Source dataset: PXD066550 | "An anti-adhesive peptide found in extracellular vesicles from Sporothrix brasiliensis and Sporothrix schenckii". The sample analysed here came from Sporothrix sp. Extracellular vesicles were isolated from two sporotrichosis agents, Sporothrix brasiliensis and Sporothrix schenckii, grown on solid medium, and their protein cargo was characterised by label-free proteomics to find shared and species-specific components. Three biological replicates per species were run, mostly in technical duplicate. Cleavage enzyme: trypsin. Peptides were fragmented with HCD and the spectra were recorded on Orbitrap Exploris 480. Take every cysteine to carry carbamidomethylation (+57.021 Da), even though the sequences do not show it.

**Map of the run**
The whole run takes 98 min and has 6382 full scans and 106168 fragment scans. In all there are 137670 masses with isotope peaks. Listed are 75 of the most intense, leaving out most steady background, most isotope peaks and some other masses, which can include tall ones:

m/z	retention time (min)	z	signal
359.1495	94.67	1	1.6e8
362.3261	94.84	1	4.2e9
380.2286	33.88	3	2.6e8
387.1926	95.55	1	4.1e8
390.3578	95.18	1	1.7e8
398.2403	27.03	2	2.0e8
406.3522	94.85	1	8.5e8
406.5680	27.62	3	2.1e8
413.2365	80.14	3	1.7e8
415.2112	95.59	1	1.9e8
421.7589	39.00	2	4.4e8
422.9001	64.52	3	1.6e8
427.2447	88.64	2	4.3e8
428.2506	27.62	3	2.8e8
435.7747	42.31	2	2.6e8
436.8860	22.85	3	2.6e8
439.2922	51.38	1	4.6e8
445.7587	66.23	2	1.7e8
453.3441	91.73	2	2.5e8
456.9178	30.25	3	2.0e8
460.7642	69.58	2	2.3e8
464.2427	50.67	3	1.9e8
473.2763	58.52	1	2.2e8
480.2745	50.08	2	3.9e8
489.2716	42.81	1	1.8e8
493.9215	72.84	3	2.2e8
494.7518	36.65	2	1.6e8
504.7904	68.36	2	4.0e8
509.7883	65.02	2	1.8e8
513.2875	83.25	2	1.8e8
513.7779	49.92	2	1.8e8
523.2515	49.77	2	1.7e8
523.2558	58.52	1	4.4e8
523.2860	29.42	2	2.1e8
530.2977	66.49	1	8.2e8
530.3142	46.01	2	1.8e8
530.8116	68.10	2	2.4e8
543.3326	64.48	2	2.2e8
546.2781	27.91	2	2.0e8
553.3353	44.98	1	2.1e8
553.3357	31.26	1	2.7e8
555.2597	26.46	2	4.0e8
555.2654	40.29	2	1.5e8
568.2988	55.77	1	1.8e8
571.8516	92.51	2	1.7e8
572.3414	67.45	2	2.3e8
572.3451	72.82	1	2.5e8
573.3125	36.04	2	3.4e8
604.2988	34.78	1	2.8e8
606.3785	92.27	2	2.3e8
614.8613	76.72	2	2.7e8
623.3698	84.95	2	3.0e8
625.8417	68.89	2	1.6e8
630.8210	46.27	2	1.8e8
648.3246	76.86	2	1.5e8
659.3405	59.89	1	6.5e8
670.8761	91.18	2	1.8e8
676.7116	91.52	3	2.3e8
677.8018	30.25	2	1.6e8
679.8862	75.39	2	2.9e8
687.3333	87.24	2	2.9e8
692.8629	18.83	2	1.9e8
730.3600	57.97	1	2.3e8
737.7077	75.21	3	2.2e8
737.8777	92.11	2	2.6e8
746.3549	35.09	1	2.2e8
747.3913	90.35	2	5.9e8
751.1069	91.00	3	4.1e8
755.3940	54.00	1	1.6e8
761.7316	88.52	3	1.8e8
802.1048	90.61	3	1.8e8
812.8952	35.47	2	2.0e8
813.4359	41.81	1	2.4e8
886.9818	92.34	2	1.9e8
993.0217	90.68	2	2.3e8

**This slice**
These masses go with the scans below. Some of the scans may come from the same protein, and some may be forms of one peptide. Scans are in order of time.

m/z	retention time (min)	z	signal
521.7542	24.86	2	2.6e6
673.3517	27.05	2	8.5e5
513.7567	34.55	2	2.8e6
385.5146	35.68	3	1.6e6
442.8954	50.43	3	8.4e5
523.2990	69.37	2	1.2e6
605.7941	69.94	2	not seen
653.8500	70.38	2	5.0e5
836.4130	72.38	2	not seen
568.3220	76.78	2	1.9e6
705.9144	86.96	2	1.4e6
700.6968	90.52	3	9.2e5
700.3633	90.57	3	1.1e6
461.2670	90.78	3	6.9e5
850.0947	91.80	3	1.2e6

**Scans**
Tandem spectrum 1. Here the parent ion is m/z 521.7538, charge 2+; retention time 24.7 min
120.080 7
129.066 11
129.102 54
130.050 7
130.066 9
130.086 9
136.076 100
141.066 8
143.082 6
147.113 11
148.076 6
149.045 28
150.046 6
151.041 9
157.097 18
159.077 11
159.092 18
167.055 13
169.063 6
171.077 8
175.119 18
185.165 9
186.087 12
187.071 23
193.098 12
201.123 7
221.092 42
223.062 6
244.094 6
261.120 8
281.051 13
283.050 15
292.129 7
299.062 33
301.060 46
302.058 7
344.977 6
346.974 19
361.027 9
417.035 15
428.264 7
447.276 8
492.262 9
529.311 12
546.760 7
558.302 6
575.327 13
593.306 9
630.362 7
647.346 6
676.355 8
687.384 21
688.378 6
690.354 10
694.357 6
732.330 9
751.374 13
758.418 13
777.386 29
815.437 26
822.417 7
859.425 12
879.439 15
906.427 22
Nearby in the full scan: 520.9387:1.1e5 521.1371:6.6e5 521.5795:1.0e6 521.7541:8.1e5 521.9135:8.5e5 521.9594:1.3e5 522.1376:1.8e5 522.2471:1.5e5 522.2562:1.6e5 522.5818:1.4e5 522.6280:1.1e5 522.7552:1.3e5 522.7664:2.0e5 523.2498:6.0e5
Peak assignments: 175.119 is y1 +R; 492.262 is y4 +GIM[Oxidation]; 593.306 is y5 +T; 694.357 is y6 +T; 751.374 is y7 +G; 822.417 is y8 +A; 879.439 is y9 +G; 221.092 is b2 +YG; 292.129 is b3 +A; 428.264 is y4-CH4SO; 529.311 is y5-CH4SO; 630.362 is y6-CH4SO; 676.355 is y6-H2O; 687.384 is y7-CH4SO; 758.418 is y8-CH4SO; 815.437 is y9-CH4SO; 193.098 is a2; 186.087 is int. GAG; 136.076 is Imm-Y
Proposed peptides:
1) YGAGTTGIM[Oxidation]R (near certain)

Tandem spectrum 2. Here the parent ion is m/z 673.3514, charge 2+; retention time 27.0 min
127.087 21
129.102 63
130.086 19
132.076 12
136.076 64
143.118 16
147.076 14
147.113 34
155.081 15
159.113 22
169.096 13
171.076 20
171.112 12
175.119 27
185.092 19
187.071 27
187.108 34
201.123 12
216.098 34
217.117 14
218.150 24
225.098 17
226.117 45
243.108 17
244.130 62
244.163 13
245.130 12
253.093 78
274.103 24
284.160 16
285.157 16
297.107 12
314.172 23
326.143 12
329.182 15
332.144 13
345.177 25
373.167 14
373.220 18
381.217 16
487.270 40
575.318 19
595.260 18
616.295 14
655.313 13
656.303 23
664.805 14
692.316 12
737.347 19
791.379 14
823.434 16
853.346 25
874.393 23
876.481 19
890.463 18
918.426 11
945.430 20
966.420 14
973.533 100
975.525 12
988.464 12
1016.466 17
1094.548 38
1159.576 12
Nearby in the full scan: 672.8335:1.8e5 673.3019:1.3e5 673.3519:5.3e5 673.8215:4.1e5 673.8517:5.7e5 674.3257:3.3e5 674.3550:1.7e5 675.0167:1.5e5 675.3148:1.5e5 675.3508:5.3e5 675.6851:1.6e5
Peak assignments: 147.113 is y1 +K; 218.150 is y2 +A; 575.318 is y6; 876.481 is y9 +STI; 973.533 is y10 +P; 487.270 is y10²⁺; 187.108 is b2 +VS; 244.130 is b3 +G; 129.102 is y1-H2O; 130.086 is y1-NH3; 201.123 is y2-NH3; 169.096 is b2-H2O; 226.117 is b3-H2O; 159.113 is a2; 274.103 is int. SGE; 329.182 is int. TIN
Proposed peptides:
1) VSGEPSTINTAAAK (near certain)

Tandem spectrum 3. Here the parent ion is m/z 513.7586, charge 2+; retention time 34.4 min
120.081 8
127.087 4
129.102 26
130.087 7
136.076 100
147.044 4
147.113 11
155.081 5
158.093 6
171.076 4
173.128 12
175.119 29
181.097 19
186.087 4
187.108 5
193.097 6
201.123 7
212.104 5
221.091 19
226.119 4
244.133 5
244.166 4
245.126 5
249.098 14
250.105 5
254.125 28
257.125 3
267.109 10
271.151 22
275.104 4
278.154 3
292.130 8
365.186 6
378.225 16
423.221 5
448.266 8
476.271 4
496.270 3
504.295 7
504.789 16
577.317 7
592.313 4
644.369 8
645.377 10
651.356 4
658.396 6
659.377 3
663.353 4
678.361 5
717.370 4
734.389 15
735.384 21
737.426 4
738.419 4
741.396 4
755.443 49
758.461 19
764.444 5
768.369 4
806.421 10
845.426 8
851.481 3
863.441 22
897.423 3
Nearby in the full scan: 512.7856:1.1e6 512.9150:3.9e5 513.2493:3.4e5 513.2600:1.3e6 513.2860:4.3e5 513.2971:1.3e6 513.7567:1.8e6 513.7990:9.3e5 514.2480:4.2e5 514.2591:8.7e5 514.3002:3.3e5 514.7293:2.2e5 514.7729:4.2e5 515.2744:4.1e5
Relative to scan 1, this peptide measures about 15.99 Da lighter. The peaks in common include that scan's b2, b3 and y1. Moved by the same mass: scan 1's y4 to 476.271, y5 to 577.317, y6 to 678.361, y7 to 735.384, y8 to 806.421.
Peak assignments: 175.119 is y1 +R; 476.271 is y4 +GIM; 577.317 is y5 +T; 678.361 is y6 +T; 735.384 is y7 +G; 806.421 is y8 +A; 863.441 is y9 +G; 221.091 is b2 +YG; 292.130 is b3 +A; 158.093 is y1-NH3; 717.370 is y7-H2O; 845.426 is y9-H2O; 423.221 is y9-H2O²⁺; 193.097 is a2; 186.087 is int. GAG; 136.076 is Imm-Y
Proposed peptides:
1) YGAGTTGIMR (near certain)

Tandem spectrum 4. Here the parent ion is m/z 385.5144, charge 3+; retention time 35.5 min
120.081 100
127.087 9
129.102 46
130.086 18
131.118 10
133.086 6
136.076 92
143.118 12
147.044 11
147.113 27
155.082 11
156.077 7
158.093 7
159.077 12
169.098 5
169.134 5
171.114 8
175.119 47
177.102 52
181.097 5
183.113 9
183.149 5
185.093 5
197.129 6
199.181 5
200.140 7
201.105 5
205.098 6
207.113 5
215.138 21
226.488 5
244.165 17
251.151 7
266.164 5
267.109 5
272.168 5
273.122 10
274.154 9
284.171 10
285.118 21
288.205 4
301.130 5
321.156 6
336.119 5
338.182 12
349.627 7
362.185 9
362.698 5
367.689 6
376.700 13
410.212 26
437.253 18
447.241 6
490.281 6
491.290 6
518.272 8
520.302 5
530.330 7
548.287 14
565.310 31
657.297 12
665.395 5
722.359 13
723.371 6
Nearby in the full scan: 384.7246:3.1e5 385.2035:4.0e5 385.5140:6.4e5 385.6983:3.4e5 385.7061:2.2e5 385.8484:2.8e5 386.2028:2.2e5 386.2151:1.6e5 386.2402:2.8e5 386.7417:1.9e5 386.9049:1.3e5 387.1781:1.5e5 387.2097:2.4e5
Peak assignments: 147.113 is y1 +K; 284.171 is y2 +H; 518.272 is y4 +AY; 722.359 is y6 +GF; 410.212 is y7²⁺ +P; 336.119 is b3 +YGD; 129.102 is y1-H2O; 130.086 is y1-NH3; 120.081 is Imm-F; 136.076 is Imm-Y
Proposed peptides:
1) YGDPGFAYHK (near certain)

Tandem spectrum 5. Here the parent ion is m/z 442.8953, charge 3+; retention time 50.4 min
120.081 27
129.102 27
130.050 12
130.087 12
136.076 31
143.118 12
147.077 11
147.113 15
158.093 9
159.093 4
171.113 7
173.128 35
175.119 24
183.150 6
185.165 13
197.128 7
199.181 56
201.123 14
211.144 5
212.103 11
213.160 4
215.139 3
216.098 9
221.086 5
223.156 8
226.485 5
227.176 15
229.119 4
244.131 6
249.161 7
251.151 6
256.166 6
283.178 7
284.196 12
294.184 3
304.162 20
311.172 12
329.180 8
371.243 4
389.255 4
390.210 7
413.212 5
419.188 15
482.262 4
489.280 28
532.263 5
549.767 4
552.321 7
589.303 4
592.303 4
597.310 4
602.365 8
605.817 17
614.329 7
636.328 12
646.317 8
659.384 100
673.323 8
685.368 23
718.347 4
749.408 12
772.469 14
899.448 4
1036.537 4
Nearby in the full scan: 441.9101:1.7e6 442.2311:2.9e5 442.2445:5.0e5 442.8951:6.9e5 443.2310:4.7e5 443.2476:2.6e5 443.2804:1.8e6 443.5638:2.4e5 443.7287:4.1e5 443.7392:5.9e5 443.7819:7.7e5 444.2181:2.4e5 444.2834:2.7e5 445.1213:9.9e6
Peak assignments: 175.119 is y1 +R; 304.162 is y2 +E; 419.188 is y3 +D; 589.303 is y5 +GL; 646.317 is y6 +G; 389.255 is b3 +KFL; 552.321 is b4 +Y; 158.093 is y1-NH3; 371.243 is b3-H2O; 120.081 is Imm-F; 136.076 is Imm-Y
Proposed peptides:
1) KFLYEGGLDER (near certain)

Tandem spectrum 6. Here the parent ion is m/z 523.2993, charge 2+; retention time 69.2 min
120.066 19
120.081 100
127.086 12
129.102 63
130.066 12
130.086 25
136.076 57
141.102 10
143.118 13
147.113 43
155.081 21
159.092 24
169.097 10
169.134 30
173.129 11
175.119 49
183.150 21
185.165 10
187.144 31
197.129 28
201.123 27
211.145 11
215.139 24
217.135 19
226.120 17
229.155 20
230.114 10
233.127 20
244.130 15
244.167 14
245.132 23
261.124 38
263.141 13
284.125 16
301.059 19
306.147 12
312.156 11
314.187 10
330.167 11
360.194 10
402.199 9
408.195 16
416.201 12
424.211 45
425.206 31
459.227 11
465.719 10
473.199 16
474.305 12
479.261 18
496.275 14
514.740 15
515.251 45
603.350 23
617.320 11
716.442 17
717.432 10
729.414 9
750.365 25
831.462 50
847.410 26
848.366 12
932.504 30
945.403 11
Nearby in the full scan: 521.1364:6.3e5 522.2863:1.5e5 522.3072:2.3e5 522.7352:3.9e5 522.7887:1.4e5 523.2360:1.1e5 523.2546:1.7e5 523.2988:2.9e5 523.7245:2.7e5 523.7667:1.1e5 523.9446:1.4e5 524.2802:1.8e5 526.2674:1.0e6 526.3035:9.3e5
Peak assignments: 175.119 is y1 +R; 474.305 is y4 +SLV; 603.350 is y5 +E; 716.442 is y6 +L; 831.462 is y7 +D; 932.504 is y8 +T; 215.139 is b2 +LT; 330.167 is b3 +D; 197.129 is b2-H2O; 312.156 is b3-H2O; 187.144 is a2
Proposed peptides:
1) LTDLESLVR (near certain)

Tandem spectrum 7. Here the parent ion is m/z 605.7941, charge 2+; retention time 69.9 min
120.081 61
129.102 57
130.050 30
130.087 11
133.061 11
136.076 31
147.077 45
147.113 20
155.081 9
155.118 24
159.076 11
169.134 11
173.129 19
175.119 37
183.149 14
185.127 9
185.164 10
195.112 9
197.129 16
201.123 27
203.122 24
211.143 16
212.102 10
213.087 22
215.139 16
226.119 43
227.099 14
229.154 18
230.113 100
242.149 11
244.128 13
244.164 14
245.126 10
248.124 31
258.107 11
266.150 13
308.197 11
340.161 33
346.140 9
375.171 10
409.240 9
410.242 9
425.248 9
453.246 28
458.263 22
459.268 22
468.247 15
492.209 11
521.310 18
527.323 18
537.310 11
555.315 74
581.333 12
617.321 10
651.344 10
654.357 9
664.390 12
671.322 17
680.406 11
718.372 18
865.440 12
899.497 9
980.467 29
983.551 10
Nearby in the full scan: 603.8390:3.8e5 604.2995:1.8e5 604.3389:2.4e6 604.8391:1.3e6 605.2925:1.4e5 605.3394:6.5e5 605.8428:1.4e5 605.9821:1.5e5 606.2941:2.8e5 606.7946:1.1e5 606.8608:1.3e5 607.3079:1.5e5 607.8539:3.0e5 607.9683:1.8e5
Peak assignments: 175.119 is y1 +R; 617.321 is y5; 718.372 is y6 +T; 865.440 is y7 +F; 980.467 is y8 +D; 346.140 is b3 +VMD; 203.122 is a2; 120.081 is Imm-F
Proposed peptides:
1) VMDFTALEER (near certain)

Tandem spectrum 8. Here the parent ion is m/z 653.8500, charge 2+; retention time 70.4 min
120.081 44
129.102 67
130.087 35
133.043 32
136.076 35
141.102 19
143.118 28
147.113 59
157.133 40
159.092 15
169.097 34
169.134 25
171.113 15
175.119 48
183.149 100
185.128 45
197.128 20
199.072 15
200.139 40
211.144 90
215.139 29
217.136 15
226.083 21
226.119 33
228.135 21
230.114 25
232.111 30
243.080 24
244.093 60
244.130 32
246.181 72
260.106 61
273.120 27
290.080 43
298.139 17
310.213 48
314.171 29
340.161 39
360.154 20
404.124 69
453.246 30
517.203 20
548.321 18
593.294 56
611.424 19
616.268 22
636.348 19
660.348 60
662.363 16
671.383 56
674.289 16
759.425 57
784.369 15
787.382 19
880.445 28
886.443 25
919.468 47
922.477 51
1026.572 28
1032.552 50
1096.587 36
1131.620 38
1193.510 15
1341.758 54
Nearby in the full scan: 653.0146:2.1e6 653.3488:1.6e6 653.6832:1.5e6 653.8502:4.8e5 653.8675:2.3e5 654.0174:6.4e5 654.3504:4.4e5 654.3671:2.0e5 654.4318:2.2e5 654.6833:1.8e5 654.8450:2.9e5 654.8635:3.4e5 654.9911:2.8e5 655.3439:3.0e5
Peak assignments: 147.113 is y1 +K; 593.294 is y5; 880.445 is y8 +SSL; 185.128 is b2 +IA; 314.171 is b3 +E; 129.102 is y1-H2O; 130.087 is y1-NH3; 157.133 is a2; 120.081 is Imm-F
Proposed peptides:
1) IAEISSLPFDSK (very likely)

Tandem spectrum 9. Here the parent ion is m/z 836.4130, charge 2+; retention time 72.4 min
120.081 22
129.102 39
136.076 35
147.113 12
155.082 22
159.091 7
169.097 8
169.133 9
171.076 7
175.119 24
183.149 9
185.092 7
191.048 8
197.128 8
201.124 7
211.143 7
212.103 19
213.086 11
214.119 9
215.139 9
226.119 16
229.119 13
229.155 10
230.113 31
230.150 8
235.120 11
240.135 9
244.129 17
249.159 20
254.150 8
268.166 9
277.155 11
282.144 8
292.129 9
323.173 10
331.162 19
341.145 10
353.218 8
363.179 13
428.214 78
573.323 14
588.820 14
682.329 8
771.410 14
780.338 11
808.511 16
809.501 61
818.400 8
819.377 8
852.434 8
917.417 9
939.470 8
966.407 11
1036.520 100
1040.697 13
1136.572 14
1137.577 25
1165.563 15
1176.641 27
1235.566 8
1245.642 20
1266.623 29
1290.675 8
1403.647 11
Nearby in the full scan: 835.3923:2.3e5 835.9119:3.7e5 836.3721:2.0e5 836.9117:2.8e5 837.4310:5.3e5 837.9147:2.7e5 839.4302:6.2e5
Peak assignments: 175.119 is y1 +R; 682.329 is y5; 852.434 is y7 +GI; 939.470 is y8 +S; 1036.520 is y9 +P; 1165.563 is y10 +E; 1266.623 is y11 +T; 277.155 is b2 +LY; 819.377 is b7; 249.159 is a2; 136.076 is Imm-Y; 159.091 is Imm-W
Proposed peptides:
1) LYQTEPSGIYSAWR at M+1 (near certain)

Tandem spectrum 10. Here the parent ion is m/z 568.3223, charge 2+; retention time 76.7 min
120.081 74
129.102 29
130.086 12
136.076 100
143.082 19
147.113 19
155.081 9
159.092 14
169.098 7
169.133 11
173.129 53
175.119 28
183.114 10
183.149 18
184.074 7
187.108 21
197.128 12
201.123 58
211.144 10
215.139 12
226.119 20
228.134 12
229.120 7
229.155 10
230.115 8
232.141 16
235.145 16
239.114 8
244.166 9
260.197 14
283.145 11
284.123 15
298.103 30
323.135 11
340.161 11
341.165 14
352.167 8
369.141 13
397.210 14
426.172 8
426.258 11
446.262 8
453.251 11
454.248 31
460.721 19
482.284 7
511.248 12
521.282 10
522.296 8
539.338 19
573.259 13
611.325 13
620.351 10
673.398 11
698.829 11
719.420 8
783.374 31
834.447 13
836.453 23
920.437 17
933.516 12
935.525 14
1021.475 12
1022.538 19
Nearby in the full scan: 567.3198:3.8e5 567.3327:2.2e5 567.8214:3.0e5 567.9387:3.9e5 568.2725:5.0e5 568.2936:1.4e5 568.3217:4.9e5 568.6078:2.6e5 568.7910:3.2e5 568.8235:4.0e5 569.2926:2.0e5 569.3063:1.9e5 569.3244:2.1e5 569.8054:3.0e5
Peak assignments: 147.113 is y1 +K; 260.197 is y2 +L; 446.262 is y4 +AD; 836.453 is y7 +YNL; 935.525 is y8 +V; 201.123 is b2 +IS; 129.102 is y1-H2O; 130.086 is y1-NH3; 183.114 is b2-H2O; 173.129 is a2; 136.076 is Imm-Y
Proposed peptides:
1) ISVYNLADLK (near certain)

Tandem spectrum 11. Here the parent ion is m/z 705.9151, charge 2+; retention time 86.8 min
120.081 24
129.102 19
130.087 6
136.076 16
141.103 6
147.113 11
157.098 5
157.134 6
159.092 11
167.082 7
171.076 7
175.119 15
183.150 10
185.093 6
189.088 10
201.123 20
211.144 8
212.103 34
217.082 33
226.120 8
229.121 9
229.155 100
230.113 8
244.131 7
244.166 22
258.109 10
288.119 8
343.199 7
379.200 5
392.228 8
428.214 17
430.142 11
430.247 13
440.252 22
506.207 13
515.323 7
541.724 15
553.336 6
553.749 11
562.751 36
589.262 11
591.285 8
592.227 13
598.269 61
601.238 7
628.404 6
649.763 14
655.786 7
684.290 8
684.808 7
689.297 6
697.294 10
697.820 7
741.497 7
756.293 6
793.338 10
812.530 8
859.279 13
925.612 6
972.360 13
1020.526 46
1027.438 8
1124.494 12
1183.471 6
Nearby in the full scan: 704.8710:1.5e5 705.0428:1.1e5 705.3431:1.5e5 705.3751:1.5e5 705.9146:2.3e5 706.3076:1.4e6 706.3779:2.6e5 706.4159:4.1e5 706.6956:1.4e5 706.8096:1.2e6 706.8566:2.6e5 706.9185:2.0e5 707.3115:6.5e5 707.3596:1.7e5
Peak assignments: 147.113 is y1 +K; 244.166 is y2 +P; 515.323 is y5 +GTL; 628.404 is y6 +L; 741.497 is y7 +L; 812.530 is y8 +A; 925.612 is y9 +L; 229.121 is b2 +VE; 129.102 is y1-H2O; 130.087 is y1-NH3; 201.123 is a2
Proposed peptides:
1) VEQELALLGTLPK (very likely)

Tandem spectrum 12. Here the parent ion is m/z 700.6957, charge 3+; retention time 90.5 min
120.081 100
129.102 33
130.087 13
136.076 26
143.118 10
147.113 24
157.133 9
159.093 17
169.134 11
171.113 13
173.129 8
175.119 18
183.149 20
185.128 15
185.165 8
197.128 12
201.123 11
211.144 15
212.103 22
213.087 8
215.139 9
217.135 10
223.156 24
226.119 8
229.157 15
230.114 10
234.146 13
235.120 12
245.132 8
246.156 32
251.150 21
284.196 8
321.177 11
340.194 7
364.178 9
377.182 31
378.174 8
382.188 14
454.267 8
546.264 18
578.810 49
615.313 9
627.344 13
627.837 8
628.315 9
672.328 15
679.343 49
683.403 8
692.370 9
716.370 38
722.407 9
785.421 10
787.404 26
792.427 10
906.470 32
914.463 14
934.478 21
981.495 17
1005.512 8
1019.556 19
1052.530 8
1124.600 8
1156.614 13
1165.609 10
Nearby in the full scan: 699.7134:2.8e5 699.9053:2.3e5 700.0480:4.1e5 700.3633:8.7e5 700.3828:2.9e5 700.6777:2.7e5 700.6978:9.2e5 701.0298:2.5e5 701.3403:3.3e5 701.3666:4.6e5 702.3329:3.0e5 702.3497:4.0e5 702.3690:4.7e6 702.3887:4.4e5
Peak assignments: 175.119 is y1 +R; 246.156 is y2 +A; 546.264 is y5 +NAD; 716.370 is y7 +GL; 787.404 is y8 +A; 934.478 is y9 +F; 1005.512 is y10 +A; 171.113 is b2 +IG; 284.196 is b3 +L; 981.495 is b9; 1165.609 is b11 +LA; 692.370 is b13²⁺ +FA; 321.177 is y6-H2O²⁺; 143.118 is a2; 120.081 is Imm-F
Proposed peptides:
1) IGLLDTHACLAFAGLNADAR at M+1 (near certain)

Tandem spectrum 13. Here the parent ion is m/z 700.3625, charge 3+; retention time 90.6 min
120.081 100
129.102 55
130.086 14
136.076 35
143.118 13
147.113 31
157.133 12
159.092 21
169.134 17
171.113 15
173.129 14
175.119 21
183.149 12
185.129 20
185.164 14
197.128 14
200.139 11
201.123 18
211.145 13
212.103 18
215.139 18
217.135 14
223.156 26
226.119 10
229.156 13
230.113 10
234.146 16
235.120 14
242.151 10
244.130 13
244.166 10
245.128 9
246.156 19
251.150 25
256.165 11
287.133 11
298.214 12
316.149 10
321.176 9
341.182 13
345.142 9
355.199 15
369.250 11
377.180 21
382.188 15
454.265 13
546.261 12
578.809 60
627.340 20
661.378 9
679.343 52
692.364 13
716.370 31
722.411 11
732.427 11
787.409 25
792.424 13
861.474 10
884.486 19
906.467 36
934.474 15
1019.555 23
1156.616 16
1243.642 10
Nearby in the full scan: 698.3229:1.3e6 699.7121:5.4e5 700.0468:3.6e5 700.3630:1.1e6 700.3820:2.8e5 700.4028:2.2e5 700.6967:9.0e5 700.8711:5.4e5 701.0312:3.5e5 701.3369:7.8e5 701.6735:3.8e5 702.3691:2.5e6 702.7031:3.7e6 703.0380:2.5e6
Peak assignments: 175.119 is y1 +R; 246.156 is y2 +A; 546.261 is y5 +NAD; 716.370 is y7 +GL; 787.409 is y8 +A; 934.474 is y9 +F; 171.113 is b2 +IG; 692.364 is b13²⁺; 321.176 is y6-H2O²⁺; 143.118 is a2; 242.151 is int. AGL; 120.081 is Imm-F
Proposed peptides:
1) IGLLDTHACLAFAGLNADAR (very likely)

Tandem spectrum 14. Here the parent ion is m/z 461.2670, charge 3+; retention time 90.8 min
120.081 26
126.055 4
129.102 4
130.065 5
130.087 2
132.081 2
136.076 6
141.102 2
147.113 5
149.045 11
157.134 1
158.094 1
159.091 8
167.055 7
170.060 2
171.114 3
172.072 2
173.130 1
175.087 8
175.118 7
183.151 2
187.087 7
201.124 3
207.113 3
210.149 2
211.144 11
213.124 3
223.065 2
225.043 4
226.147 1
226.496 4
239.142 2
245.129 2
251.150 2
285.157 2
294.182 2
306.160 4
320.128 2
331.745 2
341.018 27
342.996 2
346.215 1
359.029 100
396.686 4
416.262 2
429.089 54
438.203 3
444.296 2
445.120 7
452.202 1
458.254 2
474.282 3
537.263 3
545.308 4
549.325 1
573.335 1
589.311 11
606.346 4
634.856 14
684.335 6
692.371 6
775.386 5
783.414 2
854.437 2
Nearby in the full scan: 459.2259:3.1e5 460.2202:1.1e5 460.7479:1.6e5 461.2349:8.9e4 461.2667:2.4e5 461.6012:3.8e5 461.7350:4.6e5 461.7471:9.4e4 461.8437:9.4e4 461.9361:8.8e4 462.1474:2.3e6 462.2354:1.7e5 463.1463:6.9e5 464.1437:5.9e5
Peak assignments: 175.118 is y1 +R; 458.254 is y3 +PW; 549.325 is y8²⁺; 606.346 is y9²⁺ +N; 634.856 is y10²⁺ +G; 171.114 is b2 +IG; 285.157 is b3 +N; 158.094 is y1-NH3; 783.414 is y5-NH3; 159.091 is Imm-W
Proposed peptides:
1) IGNILAWRPWR (likely)

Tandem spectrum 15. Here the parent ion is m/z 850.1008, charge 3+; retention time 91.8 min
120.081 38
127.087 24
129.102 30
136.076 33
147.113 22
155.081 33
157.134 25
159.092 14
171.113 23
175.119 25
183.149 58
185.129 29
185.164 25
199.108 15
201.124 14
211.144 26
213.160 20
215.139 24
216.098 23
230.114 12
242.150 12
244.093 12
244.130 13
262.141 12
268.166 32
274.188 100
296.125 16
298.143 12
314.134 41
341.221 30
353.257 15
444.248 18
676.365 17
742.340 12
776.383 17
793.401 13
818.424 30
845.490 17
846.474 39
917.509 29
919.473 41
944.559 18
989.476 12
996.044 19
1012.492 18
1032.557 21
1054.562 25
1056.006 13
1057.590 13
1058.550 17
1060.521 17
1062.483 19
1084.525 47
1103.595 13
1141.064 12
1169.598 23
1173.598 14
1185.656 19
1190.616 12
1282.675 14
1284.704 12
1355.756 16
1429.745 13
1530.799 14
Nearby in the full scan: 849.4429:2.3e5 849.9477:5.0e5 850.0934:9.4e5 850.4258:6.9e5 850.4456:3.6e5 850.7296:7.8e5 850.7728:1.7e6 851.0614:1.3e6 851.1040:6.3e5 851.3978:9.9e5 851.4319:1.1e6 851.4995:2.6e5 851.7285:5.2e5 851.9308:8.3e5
Peak assignments: 175.119 is y1 +R; 274.188 is y2 +V; 676.365 is y6; 846.474 is y8 +GI; 917.509 is y9 +A; 1054.562 is y10 +H; 1169.598 is y11 +D; 1282.675 is y12 +L; 1429.745 is y13 +F; 1012.492 is y19²⁺; 1056.006 is y20²⁺ +S; 1084.525 is y21²⁺ +G; 1141.064 is y22²⁺ +L; 171.113 is b2 +IG; 268.166 is b3 +P; 242.150 is int. AGI; 120.081 is Imm-F; 136.076 is Imm-Y
Proposed peptides:
1) IGPLGSGSDYTAFLDHAGITSVDVR (very likely)

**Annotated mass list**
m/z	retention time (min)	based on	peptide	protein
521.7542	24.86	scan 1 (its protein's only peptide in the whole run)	YGAGTTGIM[Oxidation]R	MGR2 (rests on one peptide)
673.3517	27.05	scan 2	VSGEPSTINTAAAK	a variant or close relative of YME2
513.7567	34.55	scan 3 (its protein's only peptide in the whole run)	YGAGTTGIMR	MGR2 (rests on one peptide)
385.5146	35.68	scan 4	YGDPGFAYHK	Glutamate carboxypeptidase II (A0ABP0DLM5)
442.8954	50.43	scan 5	KFLYEGGLDER	Glutamate carboxypeptidase II (A0ABP0DLM5)
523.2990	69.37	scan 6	LTDLESLVR	YME2
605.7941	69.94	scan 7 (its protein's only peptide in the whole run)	VMDFTALEER	BRE1 (rests on one peptide)
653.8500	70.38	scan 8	IAEISSLPFDSK	YME2
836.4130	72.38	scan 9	LYQTEPSGIYSAWR at M+1	PRE6
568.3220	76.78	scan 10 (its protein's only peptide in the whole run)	ISVYNLADLK	Signal peptidase complex subunit 2 (A0ABP0CSY9) (rests on one peptide)
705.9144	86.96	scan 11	VEQELALLGTLPK	YME2
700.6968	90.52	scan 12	IGLLDTHACLAFAGLNADAR at M+1	PRE6
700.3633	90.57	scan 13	IGLLDTHACLAFAGLNADAR	PRE6
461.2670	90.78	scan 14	IGNILAWRPWR (uncertain)	YME2, if the peptide is right
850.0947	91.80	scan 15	IGPLGSGSDYTAFLDHAGITSVDVR	Glutamate carboxypeptidase II (A0ABP0DLM5)

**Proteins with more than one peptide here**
- Scans 2, 6, 8 and 11: 4 peptides of Mitochondrial escape protein 2 (YME2, A0ABP0AWQ0, Sporothrix eucalyptigena) or of its close relatives. Scan 14 may belong here too.
- Scans 4, 5 and 15: 3 peptides of Glutamate carboxypeptidase II (SEPCBS119000_002791, A0ABP0DLM5, Sporothrix epigloea). These scans cover residues 555-579, 625-634 and 819-829 of its 884 residues.
- Scans 9, 12 and 13: 2 peptides of Proteasome subunit alpha type (PRE6, A0ABP0AMT3, Sporothrix eucalyptigena). These scans cover residues 65-84 and 148-161 of its 273 residues.